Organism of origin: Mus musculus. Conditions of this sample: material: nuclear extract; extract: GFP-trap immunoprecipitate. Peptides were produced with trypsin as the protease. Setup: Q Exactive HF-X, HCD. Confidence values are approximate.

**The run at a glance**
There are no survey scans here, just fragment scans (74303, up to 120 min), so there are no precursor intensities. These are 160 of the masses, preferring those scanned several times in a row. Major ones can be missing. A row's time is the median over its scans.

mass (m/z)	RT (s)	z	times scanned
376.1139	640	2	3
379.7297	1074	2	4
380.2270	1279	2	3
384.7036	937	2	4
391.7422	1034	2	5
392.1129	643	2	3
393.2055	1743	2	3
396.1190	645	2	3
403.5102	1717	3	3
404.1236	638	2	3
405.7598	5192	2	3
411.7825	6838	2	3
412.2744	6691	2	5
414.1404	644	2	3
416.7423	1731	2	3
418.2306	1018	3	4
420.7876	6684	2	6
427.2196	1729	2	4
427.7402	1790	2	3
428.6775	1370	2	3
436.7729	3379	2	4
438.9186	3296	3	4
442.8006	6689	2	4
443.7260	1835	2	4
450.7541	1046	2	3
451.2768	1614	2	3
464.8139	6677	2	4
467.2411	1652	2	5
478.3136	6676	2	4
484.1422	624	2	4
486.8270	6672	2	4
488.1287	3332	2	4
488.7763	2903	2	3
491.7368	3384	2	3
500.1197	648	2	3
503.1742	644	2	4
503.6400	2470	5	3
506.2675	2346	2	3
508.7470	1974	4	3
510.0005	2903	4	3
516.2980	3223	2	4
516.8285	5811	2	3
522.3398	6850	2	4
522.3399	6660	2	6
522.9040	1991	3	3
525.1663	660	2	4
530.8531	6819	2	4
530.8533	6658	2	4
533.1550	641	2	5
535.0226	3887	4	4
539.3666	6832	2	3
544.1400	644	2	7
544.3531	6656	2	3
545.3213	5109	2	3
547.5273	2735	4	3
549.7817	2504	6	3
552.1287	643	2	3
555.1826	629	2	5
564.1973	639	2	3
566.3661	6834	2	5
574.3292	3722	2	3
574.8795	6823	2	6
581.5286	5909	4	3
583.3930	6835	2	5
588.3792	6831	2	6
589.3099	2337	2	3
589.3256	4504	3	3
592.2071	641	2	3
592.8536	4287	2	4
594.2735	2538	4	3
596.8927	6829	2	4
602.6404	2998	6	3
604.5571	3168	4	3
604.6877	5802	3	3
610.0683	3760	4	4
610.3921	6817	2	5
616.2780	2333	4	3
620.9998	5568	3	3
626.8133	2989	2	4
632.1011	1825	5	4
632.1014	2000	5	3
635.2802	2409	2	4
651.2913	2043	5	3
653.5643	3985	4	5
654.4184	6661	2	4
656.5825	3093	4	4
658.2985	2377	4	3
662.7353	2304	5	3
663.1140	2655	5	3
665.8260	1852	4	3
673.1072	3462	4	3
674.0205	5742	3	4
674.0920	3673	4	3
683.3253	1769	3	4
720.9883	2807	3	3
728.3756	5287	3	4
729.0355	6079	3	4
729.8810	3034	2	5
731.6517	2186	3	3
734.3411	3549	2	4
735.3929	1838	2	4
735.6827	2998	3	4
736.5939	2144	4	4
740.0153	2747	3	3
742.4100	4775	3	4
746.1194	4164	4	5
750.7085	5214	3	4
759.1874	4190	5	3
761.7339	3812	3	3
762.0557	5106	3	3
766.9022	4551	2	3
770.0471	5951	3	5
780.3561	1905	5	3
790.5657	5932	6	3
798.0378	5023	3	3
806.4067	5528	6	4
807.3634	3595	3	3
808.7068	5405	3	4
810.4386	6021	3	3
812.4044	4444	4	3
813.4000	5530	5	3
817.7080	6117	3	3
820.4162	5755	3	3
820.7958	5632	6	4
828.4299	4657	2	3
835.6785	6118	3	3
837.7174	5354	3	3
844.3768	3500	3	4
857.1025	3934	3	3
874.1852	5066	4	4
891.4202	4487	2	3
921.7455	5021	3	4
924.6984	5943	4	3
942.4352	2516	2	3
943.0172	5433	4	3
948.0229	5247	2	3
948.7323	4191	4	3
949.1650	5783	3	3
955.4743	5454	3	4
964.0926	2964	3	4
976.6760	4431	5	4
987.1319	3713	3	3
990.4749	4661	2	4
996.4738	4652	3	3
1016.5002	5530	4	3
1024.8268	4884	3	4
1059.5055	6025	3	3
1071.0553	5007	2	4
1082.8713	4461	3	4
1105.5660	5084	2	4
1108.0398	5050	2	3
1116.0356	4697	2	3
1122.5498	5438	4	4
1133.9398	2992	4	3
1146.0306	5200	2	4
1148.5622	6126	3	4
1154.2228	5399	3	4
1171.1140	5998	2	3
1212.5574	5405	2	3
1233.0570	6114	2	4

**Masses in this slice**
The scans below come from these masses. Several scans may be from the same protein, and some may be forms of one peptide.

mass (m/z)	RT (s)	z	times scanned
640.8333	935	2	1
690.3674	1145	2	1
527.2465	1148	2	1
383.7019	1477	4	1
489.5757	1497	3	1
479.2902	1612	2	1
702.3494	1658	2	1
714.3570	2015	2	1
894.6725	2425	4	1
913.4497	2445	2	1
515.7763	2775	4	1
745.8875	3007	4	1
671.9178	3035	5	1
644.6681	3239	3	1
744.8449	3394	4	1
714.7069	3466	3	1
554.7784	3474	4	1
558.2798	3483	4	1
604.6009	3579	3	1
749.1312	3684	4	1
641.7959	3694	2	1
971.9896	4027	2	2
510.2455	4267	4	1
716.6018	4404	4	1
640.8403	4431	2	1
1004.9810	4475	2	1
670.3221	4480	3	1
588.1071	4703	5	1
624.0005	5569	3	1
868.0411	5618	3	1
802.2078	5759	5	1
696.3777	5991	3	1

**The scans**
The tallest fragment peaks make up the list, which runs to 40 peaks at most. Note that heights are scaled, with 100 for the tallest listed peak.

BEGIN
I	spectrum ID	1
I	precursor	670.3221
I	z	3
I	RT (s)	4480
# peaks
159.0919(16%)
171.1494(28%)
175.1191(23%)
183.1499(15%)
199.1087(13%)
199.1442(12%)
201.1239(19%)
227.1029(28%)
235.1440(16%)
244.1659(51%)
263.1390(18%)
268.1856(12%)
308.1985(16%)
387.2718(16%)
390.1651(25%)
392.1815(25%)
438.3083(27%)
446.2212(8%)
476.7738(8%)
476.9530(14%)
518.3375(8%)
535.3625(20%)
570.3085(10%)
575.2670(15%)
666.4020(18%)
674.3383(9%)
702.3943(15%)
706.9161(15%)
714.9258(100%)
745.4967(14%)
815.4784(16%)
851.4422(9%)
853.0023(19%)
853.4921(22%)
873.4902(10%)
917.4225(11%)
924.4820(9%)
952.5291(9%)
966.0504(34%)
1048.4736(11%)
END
Best match: VVGGFDTLTAMENVESDPK (prob. 0.90)
What each peak is:
a2	171.1494
b2	199.1442
y2	244.1659
y4	446.2212
y5	575.2670
y6	674.3383
y8	917.4225
y9	1048.4736

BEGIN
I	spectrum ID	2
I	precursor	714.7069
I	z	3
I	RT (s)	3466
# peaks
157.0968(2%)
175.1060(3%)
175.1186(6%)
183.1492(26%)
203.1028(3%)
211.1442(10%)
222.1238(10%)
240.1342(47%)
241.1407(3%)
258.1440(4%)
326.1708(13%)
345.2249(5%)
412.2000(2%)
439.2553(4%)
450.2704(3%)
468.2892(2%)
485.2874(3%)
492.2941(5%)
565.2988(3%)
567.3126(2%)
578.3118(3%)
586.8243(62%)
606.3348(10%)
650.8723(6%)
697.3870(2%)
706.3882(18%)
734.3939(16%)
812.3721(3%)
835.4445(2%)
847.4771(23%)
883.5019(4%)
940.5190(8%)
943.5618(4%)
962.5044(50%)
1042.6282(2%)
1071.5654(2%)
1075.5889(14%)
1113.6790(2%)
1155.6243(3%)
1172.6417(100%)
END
Best match: TTGNVYTYEAVEQLNIKAK (prob. 0.90)
What each peak is:
a2	175.1060
b2	203.1028
y14++	835.4445
y8	943.5618
y9	1042.6282
parent++	1071.5654
Probable co-eluting peptide: EKPIDLQNFGLR, 2+, precursor 715.39. Ions: y1 175.1186, b2 258.1440, y3 345.2249, y4 492.2941, y5 606.3348, y6 734.3939, y7 847.4771, y8 962.5044, y9 1075.5889, y10 1172.6417

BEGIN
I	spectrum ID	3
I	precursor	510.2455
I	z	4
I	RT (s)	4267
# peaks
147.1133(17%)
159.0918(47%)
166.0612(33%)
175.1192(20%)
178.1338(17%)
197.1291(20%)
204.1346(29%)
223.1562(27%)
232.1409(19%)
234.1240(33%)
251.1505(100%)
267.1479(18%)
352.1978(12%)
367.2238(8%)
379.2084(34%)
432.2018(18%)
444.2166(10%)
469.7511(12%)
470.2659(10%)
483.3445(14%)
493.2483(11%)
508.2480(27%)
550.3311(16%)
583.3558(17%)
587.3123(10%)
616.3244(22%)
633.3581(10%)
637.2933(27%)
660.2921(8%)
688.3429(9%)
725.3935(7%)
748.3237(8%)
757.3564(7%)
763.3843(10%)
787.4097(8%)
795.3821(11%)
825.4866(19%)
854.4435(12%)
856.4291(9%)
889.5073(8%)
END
Best match: none found

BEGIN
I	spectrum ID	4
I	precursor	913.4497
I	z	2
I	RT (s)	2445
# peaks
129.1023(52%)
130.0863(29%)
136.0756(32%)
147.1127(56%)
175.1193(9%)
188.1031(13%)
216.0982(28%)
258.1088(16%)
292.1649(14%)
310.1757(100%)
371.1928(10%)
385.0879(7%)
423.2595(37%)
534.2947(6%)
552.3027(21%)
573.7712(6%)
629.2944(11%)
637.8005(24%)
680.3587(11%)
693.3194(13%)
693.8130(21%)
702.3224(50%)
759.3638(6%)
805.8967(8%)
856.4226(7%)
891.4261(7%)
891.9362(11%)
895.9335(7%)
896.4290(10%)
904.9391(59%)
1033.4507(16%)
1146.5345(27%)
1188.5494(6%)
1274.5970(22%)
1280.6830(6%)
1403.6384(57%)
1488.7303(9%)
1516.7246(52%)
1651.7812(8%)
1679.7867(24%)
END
Best match: NTNSETRETLQELYK (prob. 0.99)
What each peak is:
y1-H2O	129.1023
y1-NH3	130.0863
imm. Y	136.0756
y1	147.1127
a2	188.1031
b2	216.0982
internal QE	258.1088
y2-H2O	292.1649
y2	310.1757
internal LQE	371.1928
y3	423.2595
y4-H2O	534.2947
y4	552.3027
b10++	573.7712
b11-NH3++	629.2944
b11++	637.8005
y5	680.3587
b12-H2O++	693.3194
b12-NH3++	693.8130
b12++	702.3224
y13++	805.8967
y14++	856.4226
parent-NH3++	904.9391
b9	1033.4507
b10	1146.5345
b11	1274.5970
y10	1280.6830
b12	1403.6384
a13	1488.7303
b13	1516.7246
a14	1651.7812
b14	1679.7867

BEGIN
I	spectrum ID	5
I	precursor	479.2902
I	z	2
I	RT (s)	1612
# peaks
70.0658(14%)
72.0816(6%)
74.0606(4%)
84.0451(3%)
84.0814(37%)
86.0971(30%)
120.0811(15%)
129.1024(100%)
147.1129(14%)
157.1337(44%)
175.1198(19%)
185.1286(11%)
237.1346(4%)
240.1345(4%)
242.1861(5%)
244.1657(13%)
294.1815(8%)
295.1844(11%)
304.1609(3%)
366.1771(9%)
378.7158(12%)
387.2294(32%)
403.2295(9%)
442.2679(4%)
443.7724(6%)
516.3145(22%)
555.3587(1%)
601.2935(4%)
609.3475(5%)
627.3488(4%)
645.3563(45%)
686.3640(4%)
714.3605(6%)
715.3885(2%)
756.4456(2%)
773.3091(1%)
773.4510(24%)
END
Best match: ALKEIVER (prob. 0.99)
What each peak is:
imm. V	72.0816
imm. E-H2O	84.0451
imm. K-NH3	84.0814
imm. L/I	86.0971
a2	157.1337
y1	175.1198
b2	185.1286
internal LK	242.1861
y2	304.1609
y6-NH3++	378.7158
y6++	387.2294
y3	403.2295
b4	442.2679
y7++	443.7724
y4	516.3145
y5-H2O	627.3488
y5	645.3563
y6	773.4510

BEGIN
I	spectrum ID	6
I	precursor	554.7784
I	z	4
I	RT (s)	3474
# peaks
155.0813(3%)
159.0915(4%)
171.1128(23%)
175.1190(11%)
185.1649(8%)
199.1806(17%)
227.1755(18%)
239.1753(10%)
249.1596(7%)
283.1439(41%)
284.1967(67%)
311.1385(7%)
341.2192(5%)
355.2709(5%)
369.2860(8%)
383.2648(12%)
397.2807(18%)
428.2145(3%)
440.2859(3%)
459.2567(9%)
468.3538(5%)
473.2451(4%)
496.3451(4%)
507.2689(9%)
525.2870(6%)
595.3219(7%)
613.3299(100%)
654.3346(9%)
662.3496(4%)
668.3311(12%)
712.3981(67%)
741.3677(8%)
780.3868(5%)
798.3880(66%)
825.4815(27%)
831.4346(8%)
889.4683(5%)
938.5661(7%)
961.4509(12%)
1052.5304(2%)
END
Best match: FELLNYTPADYGGLHHAAAR (prob. 0.90)
What each peak is:
y1	175.1190
y5	525.2870
y6	662.3496
y13++	668.3311
b6	780.3868
y9	889.4683
b8-NH3	961.4509
y10	1052.5304
Probable co-eluting peptide: GILLVGPPGTGK, 2+, precursor 554.84. Ions: b2 171.1128, b3 284.1967, b4 397.2807, y5 459.2567, b5 496.3451, y7 613.3299, y8 712.3981, y9 825.4815, y10 938.5661

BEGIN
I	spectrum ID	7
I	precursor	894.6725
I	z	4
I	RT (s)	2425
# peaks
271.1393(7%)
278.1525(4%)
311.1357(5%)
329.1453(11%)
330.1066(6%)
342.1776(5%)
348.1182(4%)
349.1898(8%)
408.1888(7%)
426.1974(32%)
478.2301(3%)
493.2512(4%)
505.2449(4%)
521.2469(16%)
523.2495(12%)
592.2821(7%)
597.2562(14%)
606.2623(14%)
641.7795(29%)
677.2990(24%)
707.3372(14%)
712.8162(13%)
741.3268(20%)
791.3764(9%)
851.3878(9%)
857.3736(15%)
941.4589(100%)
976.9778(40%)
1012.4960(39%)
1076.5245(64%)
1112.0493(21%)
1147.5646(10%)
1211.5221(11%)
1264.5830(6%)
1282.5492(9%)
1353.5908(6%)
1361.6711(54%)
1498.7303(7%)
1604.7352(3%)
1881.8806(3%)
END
Best match: SSGPPPPSGSSGSEAAAGAAAPASQHPATGTGAVQTEAMK (prob. 0.90)
What each peak is:
internal AAAG	271.1393
y2	278.1525
b4-H2O	311.1357
b4	329.1453
y3	349.1898
b5-H2O	408.1888
b5	426.1974
y4	478.2301
b6-H2O	505.2449
internal PASQH	521.2469
b6	523.2495
b8	707.3372
b10	851.3878
y19++	941.4589
y20++	976.9778
y21++	1012.4960
y23++	1076.5245
y24++	1112.0493
y25++	1147.5646
b14	1211.5221
b15	1282.5492
b16	1353.5908
y14	1361.6711
y15	1498.7303

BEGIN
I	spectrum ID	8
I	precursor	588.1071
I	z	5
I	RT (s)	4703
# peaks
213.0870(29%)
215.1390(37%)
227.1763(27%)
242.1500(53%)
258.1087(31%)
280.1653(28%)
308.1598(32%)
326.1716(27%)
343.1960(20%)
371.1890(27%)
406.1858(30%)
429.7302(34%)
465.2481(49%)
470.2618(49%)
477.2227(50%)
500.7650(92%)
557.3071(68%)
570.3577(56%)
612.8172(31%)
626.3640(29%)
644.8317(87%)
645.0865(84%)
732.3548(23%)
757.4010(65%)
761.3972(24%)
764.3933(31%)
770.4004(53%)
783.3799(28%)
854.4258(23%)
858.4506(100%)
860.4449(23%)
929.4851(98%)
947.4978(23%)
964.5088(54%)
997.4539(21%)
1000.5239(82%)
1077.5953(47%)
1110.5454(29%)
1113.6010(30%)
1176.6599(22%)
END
Best match: ETLQELYKEFKGDEILAATMRPPEK (prob. 0.90)
What each peak is:
b2-H2O	213.0870
internal TL	215.1390
internal IL	227.1763
internal LQ	242.1500
internal QE	258.1087
b3-H2O	326.1716
internal TLQ	343.1960
internal LQE	371.1890
y7++	429.7302
y8++	465.2481
y4	470.2618
y9++	500.7650
y10++	557.3071
y5	626.3640
y6	757.4010
y14++	764.3933
y7	858.4506
y8	929.4851
y9	1000.5239
y10	1113.6010

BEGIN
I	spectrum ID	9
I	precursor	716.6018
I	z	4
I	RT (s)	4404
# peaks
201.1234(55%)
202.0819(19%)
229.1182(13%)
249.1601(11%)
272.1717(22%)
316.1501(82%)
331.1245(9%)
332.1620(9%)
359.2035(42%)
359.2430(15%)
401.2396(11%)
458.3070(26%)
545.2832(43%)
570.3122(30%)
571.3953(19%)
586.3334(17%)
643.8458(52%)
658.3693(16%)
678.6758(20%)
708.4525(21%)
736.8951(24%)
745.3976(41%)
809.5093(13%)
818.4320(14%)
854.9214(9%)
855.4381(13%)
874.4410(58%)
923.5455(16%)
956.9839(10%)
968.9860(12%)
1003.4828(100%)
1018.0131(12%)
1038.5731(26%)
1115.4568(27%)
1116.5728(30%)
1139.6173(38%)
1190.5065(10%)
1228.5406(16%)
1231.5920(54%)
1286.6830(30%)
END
Best match: NSEGQYHCPVLYSVFTDNTHIVAIR (prob. 0.99)
What each peak is:
b2	202.0819
b3	331.1245
y3	359.2430
y4	458.3070
y10++	570.3122
y5	571.3953
y11++	643.8458
y6	708.4525
y13++	736.8951
y7	809.5093
y14++	818.4320
y8	923.5455
y9	1038.5731
b10	1115.4568
y10	1139.6173
b11	1228.5406
y11	1286.6830

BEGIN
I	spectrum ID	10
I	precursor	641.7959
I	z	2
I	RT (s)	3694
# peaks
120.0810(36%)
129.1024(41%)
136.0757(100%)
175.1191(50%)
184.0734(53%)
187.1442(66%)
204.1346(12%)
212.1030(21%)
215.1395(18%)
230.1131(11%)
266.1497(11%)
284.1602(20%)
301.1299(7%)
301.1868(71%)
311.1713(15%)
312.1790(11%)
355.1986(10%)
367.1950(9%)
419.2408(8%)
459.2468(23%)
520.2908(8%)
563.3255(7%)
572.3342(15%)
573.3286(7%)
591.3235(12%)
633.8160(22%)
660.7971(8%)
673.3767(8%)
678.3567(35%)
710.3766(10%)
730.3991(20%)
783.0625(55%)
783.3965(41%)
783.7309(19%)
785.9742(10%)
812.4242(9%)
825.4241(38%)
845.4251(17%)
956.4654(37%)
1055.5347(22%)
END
Best match: (pyro)-QYYDGTIFHR (prob. 0.99)
What each peak is:
imm. F	120.0810
imm. Y	136.0757
y1	175.1191
y2	312.1790
y3	459.2468
y4	572.3342
y5	673.3767
y6	730.3991
y7	845.4251

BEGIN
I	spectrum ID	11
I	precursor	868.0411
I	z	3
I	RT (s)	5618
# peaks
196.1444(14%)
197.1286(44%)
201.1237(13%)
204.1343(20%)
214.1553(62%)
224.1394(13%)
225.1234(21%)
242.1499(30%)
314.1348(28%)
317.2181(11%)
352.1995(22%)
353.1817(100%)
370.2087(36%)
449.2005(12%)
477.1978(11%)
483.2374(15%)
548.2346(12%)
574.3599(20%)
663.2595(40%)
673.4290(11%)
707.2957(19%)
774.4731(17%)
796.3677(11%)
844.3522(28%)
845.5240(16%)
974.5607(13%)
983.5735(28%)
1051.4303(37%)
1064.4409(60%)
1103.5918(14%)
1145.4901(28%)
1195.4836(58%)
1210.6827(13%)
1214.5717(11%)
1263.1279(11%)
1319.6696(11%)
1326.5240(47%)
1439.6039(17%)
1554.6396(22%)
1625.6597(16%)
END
Best match: unassigned

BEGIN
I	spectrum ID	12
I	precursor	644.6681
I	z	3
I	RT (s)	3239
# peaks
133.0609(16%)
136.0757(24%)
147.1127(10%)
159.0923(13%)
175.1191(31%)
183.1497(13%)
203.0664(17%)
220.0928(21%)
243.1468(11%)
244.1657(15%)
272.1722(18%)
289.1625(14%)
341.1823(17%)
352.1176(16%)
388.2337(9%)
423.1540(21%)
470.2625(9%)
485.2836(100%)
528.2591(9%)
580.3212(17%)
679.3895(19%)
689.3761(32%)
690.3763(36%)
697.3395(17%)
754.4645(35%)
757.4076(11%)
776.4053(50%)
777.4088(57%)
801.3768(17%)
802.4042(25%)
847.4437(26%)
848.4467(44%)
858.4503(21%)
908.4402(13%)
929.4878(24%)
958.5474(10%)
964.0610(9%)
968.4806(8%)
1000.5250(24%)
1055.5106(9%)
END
Against scan 8, this peptide measures about 1004.52 Da lighter. Recurring here: scan 8's y4, y6, y7, y8 and y9.
Best match: EFKGDEILAATMRPPEK (prob. 0.90)
What each peak is:
y1	147.1127
y4	470.2625
y6	757.4076
b7-H2O	801.3768
y7	858.4503
y8	929.4878
y9	1000.5250

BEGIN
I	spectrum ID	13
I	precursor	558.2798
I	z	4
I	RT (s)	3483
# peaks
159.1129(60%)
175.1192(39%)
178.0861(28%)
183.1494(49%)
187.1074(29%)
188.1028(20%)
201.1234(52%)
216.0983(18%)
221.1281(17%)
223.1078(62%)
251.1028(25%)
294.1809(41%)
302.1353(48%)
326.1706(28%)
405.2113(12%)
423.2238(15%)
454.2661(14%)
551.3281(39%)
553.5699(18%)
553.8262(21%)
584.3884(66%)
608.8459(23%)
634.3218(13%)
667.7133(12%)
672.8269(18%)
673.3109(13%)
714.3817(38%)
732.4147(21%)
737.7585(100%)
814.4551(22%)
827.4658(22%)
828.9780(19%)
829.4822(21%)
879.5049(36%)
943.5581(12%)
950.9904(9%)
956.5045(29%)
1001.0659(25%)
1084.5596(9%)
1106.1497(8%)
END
Relative to scan 4, the neutral mass is about 404.21 Da heavier. Recurring here: scan 4's b2. Moved by the same mass: scan 4's y1 to 551.3281 (y4 here), y2 to 714.3817 (y5 here), y3 to 827.4658 (y6 here), y4 to 956.5045 (y7 here), y5 to 1084.5596 (y8 here).
Best match: NTNSETRETLQELYKEFK (prob. 0.99)
What each peak is:
a2	188.1028
b2	216.0983
y2	294.1809
y3-H2O	405.2113
y3	423.2238
y4	551.3281
y15+++	634.3218
y5	714.3817
y6	827.4658
y15++	950.9904
y7	956.5045
y8	1084.5596

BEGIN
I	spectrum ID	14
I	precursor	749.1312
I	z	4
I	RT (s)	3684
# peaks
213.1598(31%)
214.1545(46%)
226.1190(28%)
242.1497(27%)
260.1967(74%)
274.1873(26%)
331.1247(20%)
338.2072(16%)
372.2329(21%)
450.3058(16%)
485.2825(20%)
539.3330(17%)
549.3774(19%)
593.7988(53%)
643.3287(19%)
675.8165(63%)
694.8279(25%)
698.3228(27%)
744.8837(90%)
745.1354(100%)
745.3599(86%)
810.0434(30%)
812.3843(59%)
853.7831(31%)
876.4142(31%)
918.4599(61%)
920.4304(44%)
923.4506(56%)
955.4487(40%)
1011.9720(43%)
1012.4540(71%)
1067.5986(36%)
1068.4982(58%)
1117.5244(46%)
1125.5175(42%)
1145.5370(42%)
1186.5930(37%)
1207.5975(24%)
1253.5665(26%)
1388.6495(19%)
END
Best match: unassigned

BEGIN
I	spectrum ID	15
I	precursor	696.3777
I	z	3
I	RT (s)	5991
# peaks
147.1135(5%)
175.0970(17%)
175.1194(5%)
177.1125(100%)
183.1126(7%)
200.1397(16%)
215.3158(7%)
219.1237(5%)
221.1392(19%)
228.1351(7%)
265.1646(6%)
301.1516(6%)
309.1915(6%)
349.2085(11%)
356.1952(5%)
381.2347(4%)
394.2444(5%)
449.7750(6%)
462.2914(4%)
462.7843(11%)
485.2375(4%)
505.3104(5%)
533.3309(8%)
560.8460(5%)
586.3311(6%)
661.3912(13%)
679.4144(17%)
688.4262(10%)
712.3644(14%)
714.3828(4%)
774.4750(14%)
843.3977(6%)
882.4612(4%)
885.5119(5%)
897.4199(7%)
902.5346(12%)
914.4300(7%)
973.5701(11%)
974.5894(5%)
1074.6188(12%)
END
Best match: NLQEQVMAVTAQIQALTTK (prob. 0.99)
What each peak is:
y1	147.1135
a2	200.1397
b2	228.1351
internal TAQ	301.1516
y3	349.2085
b3	356.1952
y4	462.2914
b4	485.2375
y5	533.3309
y6	661.3912
b6	712.3644
y7	774.4750
b7	843.3977
y8-NH3	885.5119
b8-NH3	897.4199
y8	902.5346
y9	973.5701
y10	1074.6188

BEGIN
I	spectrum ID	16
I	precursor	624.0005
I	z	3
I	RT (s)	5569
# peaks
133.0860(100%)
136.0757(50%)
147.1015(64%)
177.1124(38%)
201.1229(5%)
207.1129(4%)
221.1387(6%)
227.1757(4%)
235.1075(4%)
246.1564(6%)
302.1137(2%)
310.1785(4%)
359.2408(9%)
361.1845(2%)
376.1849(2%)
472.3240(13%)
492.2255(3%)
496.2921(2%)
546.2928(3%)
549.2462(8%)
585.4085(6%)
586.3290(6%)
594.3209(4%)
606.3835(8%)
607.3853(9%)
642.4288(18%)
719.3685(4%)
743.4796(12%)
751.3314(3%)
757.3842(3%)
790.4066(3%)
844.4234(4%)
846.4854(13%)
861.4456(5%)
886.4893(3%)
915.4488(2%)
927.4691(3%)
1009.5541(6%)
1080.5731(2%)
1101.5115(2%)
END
Best match: VGLTNYAAAYCTGLLLAR (prob. 0.99)
What each peak is:
imm. Y	136.0757
y2	246.1564
y3	359.2408
y4	472.3240
y5	585.4085
y6	642.4288
b7	719.3685
y7	743.4796
b8	790.4066
b9-NH3	844.4234
y8	846.4854
b9	861.4456
y9	1009.5541
y10	1080.5731

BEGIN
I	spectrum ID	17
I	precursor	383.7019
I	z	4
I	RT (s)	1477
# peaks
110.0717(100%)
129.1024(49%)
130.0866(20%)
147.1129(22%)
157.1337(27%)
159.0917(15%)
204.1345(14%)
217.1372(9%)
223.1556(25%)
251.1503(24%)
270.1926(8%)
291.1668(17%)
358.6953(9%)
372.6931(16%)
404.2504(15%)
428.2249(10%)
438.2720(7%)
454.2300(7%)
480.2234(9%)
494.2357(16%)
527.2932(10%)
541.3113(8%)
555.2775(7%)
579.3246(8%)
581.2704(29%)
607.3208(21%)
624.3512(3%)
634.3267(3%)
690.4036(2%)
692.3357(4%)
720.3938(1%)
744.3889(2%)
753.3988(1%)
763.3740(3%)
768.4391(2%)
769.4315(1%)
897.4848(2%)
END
Best match: KVDQLNAAHYSTGK (prob. 0.90)
What each peak is:
imm. H	110.0717
y1-H2O	129.1024
y1-NH3	130.0866
y1	147.1129
y2	204.1345
b4-NH3	454.2300
y5	555.2775
y6	692.3357
y7	763.3740
Probable co-eluting peptide: HIENIHLSGK, 3+, precursor 383.21. Ions: b2 251.1503, y3 291.1668, y4 404.2504, b4 494.2357, y5 541.3113, b5 607.3208, y7 768.4391, y8 897.4848

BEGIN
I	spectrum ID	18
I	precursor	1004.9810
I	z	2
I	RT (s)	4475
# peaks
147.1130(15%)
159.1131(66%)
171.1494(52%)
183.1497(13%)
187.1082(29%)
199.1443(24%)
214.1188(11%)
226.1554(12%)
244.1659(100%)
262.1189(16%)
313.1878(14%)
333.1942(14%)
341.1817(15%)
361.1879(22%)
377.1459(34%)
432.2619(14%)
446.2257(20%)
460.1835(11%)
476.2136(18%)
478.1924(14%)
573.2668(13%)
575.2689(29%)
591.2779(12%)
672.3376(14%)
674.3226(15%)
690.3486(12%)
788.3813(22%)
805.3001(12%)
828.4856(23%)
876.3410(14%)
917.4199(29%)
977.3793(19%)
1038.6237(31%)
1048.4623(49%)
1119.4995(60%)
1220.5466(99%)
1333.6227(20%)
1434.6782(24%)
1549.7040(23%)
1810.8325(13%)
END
The same neutral mass as scan 1, at another charge and at about the same time. The peaks in common include scan 1's b2, y2, y4, y5, y8 and y9.
Best match: VVGGFDTLTAMENVESDPK (prob. 0.99)
What each peak is:
y1	147.1130
a2	171.1494
b2	199.1443
internal NV	214.1188
y2-H2O	226.1554
y2	244.1659
internal GGF	262.1189
b4	313.1878
y3-H2O	341.1817
internal VGGF	361.1879
internal GGFD	377.1459
y4	446.2257
y5	575.2689
y7	788.3813
y8	917.4199
y9	1048.4623
y10	1119.4995
y11	1220.5466
y12	1333.6227
y14	1549.7040
y17	1810.8325

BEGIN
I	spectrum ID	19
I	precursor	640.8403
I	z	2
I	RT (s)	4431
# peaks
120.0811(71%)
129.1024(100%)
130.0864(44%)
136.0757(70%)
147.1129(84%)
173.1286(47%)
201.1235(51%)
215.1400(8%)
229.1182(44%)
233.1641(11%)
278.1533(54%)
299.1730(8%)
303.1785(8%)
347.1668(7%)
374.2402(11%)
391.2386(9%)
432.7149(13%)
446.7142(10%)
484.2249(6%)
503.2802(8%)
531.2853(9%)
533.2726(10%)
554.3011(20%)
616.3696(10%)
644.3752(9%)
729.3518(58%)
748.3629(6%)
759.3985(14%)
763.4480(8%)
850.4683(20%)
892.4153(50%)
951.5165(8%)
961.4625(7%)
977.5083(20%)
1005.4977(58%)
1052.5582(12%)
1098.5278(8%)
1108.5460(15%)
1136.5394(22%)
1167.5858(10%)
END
Best match: IDTTSFLENLK (prob. 0.99)
What each peak is:
imm. F	120.0811
y1-H2O	129.1024
y1-NH3	130.0864
y1	147.1129
a2	201.1235
b2	229.1182
y3	374.2402
y4	503.2802
y5	616.3696
y6	763.4480
y7	850.4683
y8	951.5165
y9	1052.5582
y10	1167.5858

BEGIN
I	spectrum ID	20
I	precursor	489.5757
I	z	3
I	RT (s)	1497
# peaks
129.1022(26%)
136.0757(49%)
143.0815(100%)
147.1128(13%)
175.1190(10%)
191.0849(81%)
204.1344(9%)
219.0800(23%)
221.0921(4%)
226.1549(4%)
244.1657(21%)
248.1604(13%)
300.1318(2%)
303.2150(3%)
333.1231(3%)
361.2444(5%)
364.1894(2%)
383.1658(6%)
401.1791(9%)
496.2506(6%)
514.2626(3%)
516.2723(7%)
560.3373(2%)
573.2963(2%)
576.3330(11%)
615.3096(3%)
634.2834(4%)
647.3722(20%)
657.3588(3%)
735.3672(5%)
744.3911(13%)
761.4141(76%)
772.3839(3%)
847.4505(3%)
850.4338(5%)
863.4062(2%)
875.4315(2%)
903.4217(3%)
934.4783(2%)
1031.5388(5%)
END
Best match: YGTNPSTGEKLDGK (prob. 0.99)
What each peak is:
y1-H2O	129.1022
imm. Y	136.0757
y1	147.1128
y2	204.1344
b2	221.0921
y10++	516.2723
y5	560.3373
y11++	573.2963
y12-NH3++	615.3096
y8	847.4505
y9	934.4783
y10	1031.5388

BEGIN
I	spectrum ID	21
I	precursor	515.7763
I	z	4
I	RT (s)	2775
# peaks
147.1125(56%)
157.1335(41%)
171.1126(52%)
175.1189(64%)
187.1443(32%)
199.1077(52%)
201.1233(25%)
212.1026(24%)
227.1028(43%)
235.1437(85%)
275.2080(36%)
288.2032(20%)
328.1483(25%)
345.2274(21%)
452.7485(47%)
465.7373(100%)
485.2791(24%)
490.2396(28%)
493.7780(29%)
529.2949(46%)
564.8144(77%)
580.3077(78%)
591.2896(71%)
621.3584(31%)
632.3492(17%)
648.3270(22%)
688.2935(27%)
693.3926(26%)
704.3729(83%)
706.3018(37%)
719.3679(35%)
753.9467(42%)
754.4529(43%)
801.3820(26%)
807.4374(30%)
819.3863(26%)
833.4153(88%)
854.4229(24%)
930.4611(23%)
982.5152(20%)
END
Best match: EFKGDEILAATMRPPEKK (prob. 0.90)
What each peak is:
y1	147.1125
y2	275.2080
y8++	493.7780
y9++	529.2949
y10++	564.8144
y11++	621.3584
b6-H2O	688.2935
b6	706.3018
y6	754.4529
b7-H2O	801.3820
b7	819.3863
Probable co-eluting peptide: TPELTWER, 2+, precursor 516.26. Ions: y1 175.1189, b2 199.1077, b3 328.1483, y3 490.2396, y4 591.2896, y5 704.3729, y6 833.4153

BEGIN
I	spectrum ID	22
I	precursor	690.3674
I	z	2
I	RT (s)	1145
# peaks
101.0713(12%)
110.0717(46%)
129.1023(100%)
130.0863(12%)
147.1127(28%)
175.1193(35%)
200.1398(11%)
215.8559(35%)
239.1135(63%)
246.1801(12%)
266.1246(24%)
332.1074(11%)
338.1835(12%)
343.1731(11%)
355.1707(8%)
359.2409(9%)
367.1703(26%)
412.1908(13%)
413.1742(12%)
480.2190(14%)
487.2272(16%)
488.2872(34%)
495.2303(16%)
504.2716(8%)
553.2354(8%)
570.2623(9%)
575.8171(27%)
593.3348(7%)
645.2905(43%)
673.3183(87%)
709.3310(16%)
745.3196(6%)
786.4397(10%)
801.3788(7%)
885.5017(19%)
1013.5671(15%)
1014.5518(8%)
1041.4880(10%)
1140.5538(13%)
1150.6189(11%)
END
Best match: TQHQVDPEAKVK (prob. 0.99)
What each peak is:
imm. Q	101.0713
imm. H	110.0717
y1-H2O	129.1023
y1-NH3	130.0863
y1	147.1127
y2	246.1801
b6++	355.1707
b3	367.1703
internal HQVD	480.2190
b4	495.2303
y10++	575.8171
b6	709.3310
y7	786.4397
y8	885.5017
y9	1013.5671
y10	1150.6189

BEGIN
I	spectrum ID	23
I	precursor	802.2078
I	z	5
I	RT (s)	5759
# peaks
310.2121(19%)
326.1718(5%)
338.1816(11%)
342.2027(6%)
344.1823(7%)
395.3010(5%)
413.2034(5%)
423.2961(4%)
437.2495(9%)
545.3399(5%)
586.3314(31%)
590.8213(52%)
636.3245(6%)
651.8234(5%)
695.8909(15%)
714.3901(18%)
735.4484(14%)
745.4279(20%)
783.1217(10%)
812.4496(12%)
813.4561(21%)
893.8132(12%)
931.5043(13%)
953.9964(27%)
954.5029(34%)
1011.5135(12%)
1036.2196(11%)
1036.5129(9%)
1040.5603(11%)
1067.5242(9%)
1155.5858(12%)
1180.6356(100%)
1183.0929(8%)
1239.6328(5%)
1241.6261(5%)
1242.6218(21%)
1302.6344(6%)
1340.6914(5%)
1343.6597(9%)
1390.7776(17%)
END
Best match: DLLTDEPFSRQDIITLQDPTNLDKFNVSNFFHVK (prob. 0.60)
What each peak is:
b3	342.2027
y16+++	636.3245
b11++	651.8234
y16++	953.9964
y16++ M+1	954.5029
y17++	1011.5135
b11	1302.6344
Probable co-eluting peptide: VLPIPEFYVGSILR, 2+, precursor 801.97. Ions: b3 310.2121, b4 423.2961, y5 545.3399, y10 1180.6356, y12 1390.7776

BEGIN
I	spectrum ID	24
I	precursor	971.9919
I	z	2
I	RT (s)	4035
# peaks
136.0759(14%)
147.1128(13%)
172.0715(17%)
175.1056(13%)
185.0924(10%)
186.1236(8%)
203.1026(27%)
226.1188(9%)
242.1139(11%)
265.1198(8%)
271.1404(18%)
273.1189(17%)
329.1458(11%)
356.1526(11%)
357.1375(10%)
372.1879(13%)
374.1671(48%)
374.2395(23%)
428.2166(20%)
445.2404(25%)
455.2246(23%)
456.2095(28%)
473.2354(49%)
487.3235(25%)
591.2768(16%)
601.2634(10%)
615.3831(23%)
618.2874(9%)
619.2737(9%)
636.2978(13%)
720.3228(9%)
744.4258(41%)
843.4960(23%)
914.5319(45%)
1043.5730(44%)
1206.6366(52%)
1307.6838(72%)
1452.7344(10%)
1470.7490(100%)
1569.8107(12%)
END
Against scan 2, this peptide measures about 199.13 Da lighter. The peaks in common include that scan's b2. Shifted by that mass: scan 2's y8 to 744.4258 (y6 here), y9 to 843.4960 (y7 here).
Best match: TTGNVYTYEAVEQLNIK (prob. 0.99)
What each peak is:
imm. Y	136.0759
y1	147.1128
internal GN	172.0715
a2	175.1056
b2-H2O	185.0924
b2	203.1026
b3-H2O	242.1139
internal YT	265.1198
internal GNV	271.1404
internal TGN	273.1189
b4-H2O	356.1526
b4-NH3	357.1375
internal TGNV	372.1879
b4	374.1671
y3	374.2395
internal AVEQ	428.2166
a5	445.2404
b5-H2O	455.2246
b5-NH3	456.2095
b5	473.2354
y4	487.3235
y5	615.3831
b6-H2O	618.2874
b6-NH3	619.2737
b6	636.2978
b7-NH3	720.3228
y6	744.4258
y7	843.4960
y8	914.5319
y9	1043.5730
y10	1206.6366
y11	1307.6838
y12-H2O	1452.7344
y12	1470.7490
y13	1569.8107

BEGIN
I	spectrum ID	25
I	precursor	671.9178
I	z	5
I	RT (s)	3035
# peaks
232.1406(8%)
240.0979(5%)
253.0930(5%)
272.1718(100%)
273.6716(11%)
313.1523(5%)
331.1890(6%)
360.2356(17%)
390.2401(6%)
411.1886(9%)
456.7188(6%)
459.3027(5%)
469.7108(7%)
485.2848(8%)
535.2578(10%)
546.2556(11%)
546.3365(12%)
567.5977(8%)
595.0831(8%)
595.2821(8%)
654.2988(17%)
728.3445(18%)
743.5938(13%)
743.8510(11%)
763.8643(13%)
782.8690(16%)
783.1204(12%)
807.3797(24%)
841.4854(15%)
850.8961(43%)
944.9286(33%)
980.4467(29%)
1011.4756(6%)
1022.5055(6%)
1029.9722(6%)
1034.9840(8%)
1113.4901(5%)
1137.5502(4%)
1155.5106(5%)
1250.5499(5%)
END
Best match: no peptide assigned

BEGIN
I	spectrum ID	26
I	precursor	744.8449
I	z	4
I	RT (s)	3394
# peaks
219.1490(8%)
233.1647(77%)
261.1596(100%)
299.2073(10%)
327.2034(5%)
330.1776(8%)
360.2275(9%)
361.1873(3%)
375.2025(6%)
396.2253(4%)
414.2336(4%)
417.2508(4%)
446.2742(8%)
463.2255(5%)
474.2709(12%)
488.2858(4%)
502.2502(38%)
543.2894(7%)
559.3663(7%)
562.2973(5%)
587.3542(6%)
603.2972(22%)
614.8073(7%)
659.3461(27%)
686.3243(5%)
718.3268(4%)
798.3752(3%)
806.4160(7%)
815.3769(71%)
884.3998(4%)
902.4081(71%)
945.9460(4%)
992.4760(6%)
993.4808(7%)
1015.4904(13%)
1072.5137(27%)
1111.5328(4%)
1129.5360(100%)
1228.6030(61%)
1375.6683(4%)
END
Best match: unassigned
Several fragments fit a peptide of similar m/z: IFVGGLSPDTPEEK, 2+, precursor 744.88. Ions: b2 261.1596, b3 360.2275, b4 417.2508, b5 474.2709, y4 502.2502, b6 587.3542, y5 603.2972, y6 718.3268, y7 815.3769, y8 902.4081, y9 1015.4904, y10 1072.5137, y11 1129.5360, y12 1228.6030, y13 1375.6683

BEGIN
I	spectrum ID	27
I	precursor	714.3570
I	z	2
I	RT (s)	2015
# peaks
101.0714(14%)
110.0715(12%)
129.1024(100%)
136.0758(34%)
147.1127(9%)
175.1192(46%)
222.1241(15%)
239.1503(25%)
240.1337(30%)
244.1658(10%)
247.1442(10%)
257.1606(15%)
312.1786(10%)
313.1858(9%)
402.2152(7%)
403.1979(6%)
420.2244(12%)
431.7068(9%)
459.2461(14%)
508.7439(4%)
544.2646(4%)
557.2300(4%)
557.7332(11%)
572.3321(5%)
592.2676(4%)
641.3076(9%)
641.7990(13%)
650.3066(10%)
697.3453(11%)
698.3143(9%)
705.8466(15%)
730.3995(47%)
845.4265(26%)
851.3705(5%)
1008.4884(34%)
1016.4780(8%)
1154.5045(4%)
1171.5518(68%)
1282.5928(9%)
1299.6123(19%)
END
Against scan 10, the neutral mass is about 145.12 Da heavier. The peaks in common include that scan's y1, y2, y3, y4, y6 and y7.
Best match: KQYYDGTIFHR (prob. 0.99)
What each peak is:
imm. Q	101.0714
imm. H	110.0715
imm. Y	136.0758
y1	175.1192
b2-H2O	239.1503
b2-NH3	240.1337
b2	257.1606
y2	312.1786
b3-H2O	402.2152
b3-NH3	403.1979
b3	420.2244
y3	459.2461
y4	572.3321
y10-H2O++	641.3076
y10-NH3++	641.7990
y10++	650.3066
b5	698.3143
parent-NH3++	705.8466
y6	730.3995
y7	845.4265
y8	1008.4884
y9	1171.5518
y10-NH3	1282.5928
y10	1299.6123

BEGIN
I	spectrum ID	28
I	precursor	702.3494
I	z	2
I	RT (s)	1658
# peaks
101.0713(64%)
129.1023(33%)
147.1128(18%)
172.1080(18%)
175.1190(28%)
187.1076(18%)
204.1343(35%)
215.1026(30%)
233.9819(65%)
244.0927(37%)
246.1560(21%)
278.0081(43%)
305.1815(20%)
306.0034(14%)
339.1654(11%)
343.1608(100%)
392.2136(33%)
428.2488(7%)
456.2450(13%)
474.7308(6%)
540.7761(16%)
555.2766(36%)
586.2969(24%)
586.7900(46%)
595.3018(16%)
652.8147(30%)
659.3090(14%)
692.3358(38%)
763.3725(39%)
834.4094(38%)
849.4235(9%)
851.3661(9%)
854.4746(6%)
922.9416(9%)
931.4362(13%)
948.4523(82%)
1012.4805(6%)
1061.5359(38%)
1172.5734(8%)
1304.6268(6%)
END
Against scan 17, this peptide measures about 128.09 Da lighter. Recurring here: scan 17's y1, y2, y5, y6 and y7.
Best match: VDQLNAAHYSTGK (prob. 0.99)
What each peak is:
imm. Q	101.0713
y1-H2O	129.1023
y1	147.1128
a2	187.1076
y2	204.1343
b2	215.1026
internal DQ	244.0927
y3	305.1815
b3	343.1608
y4	392.2136
a4	428.2488
b4	456.2450
y9++	474.7308
y5	555.2766
y11-H2O++	586.2969
y11-NH3++	586.7900
y11++	595.3018
y12++	652.8147
y6	692.3358
y7	763.3725
y8	834.4094
b8	849.4235
y9	948.4523
b9	1012.4805
y10	1061.5359
y11-NH3	1172.5734
y12	1304.6268

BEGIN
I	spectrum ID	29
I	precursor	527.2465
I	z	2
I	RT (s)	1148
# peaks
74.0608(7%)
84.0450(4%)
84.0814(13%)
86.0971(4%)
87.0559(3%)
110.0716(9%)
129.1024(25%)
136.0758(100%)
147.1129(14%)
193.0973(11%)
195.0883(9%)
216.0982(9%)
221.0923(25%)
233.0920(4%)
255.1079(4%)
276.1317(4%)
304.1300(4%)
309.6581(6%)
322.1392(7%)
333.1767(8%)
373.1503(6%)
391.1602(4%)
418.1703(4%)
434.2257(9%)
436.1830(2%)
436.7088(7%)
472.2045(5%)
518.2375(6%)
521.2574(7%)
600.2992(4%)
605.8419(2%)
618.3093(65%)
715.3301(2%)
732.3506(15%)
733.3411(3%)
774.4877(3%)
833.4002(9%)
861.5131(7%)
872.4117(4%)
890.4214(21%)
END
Against scan 20, this peptide measures about 413.23 Da lighter. Shared peaks include scan 20's b2 and y1. Moved by the same mass, divided by the ion's charge: that scan's y8 to 434.2257 (y4 here), y9 to 521.2574 (y5 here), y10 to 618.3093 (y6 here), y10++ to 309.6581 (y6++ here).
Best match: YGTNPSTGEK (prob. 0.99)
What each peak is:
imm. T	74.0608
imm. E-H2O	84.0450
imm. K-NH3	84.0814
imm. N	87.0559
y1-H2O	129.1024
imm. Y	136.0758
y1	147.1129
a2	193.0973
internal TN	216.0982
b2	221.0923
b3-H2O	304.1300
y6++	309.6581
b3	322.1392
y3	333.1767
b4-H2O	418.1703
y4	434.2257
b4	436.1830
y9-H2O++	436.7088
internal PSTGE	472.2045
parent-H2O++	518.2375
y5	521.2574
y6-H2O	600.2992
y6	618.3093
y7-NH3	715.3301
y7	732.3506
y8	833.4002
y9-H2O	872.4117
y9	890.4214

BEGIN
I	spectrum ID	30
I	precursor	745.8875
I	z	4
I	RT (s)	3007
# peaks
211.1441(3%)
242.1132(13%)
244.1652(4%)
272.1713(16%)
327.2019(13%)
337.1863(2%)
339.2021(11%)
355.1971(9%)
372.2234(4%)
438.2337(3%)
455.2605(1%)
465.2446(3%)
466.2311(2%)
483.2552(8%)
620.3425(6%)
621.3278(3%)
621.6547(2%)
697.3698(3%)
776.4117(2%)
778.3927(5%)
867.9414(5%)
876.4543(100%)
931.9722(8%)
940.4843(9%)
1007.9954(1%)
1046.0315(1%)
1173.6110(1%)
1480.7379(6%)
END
Best match: FEKPEKDIEAQLIHEPSVNGSSTTVPK (prob. 0.60)
What each peak is:
y2	244.1652
y8	776.4117
b18++	1046.0315
y12	1173.6110

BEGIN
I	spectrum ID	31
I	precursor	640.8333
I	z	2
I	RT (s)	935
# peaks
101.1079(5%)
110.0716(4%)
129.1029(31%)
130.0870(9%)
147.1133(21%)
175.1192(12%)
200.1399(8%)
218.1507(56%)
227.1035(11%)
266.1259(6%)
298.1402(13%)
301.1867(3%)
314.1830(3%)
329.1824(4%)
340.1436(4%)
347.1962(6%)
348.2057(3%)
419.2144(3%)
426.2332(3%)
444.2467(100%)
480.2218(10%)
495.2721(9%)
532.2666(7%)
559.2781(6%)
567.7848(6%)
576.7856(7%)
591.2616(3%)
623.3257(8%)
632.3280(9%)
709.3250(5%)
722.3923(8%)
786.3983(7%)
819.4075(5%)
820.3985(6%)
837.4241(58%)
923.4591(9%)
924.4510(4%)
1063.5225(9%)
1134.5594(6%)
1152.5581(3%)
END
Best match: KTQHQVDPEAK (prob. 0.99)
What each peak is:
a1	101.1079
imm. H	110.0716
y1-H2O	129.1029
y1-NH3	130.0870
y1	147.1133
y2-H2O	200.1399
y2	218.1507
internal PE	227.1035
internal QH	266.1259
internal PEA	298.1402
y3-H2O	329.1824
y3	347.1962
b7++	419.2144
y4-H2O	426.2332
y4	444.2467
internal HQVD	480.2218
b4	495.2721
b9++	532.2666
y5	559.2781
b10++	567.7848
y10++	576.7856
b5	623.3257
parent-NH3++	632.3280
b6	722.3923
y7	786.3983
b7-H2O	819.4075
b7-NH3	820.3985
b7	837.4241
y8	923.4591
b9	1063.5225
b10	1134.5594
y10	1152.5581

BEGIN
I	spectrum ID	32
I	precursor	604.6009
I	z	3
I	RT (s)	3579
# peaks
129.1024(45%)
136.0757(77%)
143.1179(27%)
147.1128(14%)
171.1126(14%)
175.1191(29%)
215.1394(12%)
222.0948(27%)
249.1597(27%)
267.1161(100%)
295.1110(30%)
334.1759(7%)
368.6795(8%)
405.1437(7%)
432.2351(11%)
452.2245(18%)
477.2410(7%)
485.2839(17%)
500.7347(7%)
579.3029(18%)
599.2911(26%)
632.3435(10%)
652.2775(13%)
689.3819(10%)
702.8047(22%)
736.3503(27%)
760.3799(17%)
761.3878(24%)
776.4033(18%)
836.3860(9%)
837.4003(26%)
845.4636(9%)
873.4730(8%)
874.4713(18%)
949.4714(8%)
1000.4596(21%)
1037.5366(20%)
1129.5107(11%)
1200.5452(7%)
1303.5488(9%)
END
Best match: MYITCAEYTHFYGGR (prob. 0.99)
What each peak is:
imm. Y	136.0757
y1	175.1191
internal IT	215.1394
a2	267.1161
b2	295.1110
y6++	368.6795
internal TCAE	405.1437
y4	452.2245
y8++	500.7347
y5	599.2911
y11++	652.2775
y12++	702.8047
y6	736.3503
y7	837.4003
y8	1000.4596
y9	1129.5107
y10	1200.5452
y11	1303.5488

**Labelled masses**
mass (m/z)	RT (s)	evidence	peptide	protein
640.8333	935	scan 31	KTQHQVDPEAK	Ppil2
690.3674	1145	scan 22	TQHQVDPEAKVK	Ppil2
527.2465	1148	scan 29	YGTNPSTGEK	Ppil2
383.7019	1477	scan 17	KVDQLNAAHYSTGK	Ppil2
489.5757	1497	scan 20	YGTNPSTGEKLDGK	Ppil2
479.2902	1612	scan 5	ALKEIVER	Caprin1
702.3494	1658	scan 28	VDQLNAAHYSTGK	Ppil2
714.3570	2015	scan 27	KQYYDGTIFHR	Ppil2
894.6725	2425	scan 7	SSGPPPPSGSSGSEAAAGAAAPASQHPATGTGAVQTEAMK	Caprin1
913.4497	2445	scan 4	NTNSETRETLQELYK	Ppil2
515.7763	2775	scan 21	EFKGDEILAATMRPPEKK	Ppil2
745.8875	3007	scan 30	FEKPEKDIEAQLIHEPSVNGSSTTVPK (uncertain)	Nedd1, if the peptide is right
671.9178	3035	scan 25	unknown	-
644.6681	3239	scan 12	EFKGDEILAATMRPPEK	Ppil2
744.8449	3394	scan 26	unknown	-
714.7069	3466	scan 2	TTGNVYTYEAVEQLNIKAK	Ppil2
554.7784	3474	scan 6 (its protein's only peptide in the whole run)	FELLNYTPADYGGLHHAAAR	Mtrf1 (rests on one peptide)
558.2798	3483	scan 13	NTNSETRETLQELYKEFK	Ppil2
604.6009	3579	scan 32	MYITCAEYTHFYGGR	Ppil2
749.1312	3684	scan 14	unknown	-
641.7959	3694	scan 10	(pyro)-QYYDGTIFHR	Ppil2
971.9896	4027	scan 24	TTGNVYTYEAVEQLNIK	Ppil2
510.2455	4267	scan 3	unknown	-
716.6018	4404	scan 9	NSEGQYHCPVLYSVFTDNTHIVAIR	Ppil2
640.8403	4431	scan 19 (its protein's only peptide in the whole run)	IDTTSFLENLK	Knl1 (rests on one peptide)
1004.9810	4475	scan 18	VVGGFDTLTAMENVESDPK	Ppil2
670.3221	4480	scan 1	VVGGFDTLTAMENVESDPK	Ppil2
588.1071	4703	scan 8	ETLQELYKEFKGDEILAATMRPPEK	Ppil2
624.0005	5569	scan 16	VGLTNYAAAYCTGLLLAR	Rpl5
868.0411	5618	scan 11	unknown	-
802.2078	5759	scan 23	DLLTDEPFSRQDIITLQDPTNLDKFNVSNFFHVK (uncertain)	Ppil2, if the peptide is right
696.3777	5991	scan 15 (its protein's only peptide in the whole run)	NLQEQVMAVTAQIQALTTK	Ngdn (rests on one peptide)

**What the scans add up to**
- Scans 1, 2, 4, 8, 9, 10, 12, 13, 17, 18, 20, 21, 22, 24, 27, 28, 29, 31 and 32: 18 peptides of RING-type E3 ubiquitin-protein ligase PPIL2 (Ppil2, Q9D787). These scans cover residues 11-25, 73-86, 96-139, 199-245, 313-323, 400-418 and 451-463 of its 521 residues. Scan 23 may belong here too.
- Scans 5 and 7: 2 peptides of Caprin-1 (Caprin1, Q60865). These scans cover residues 14-53 and 230-237 of its 707 residues.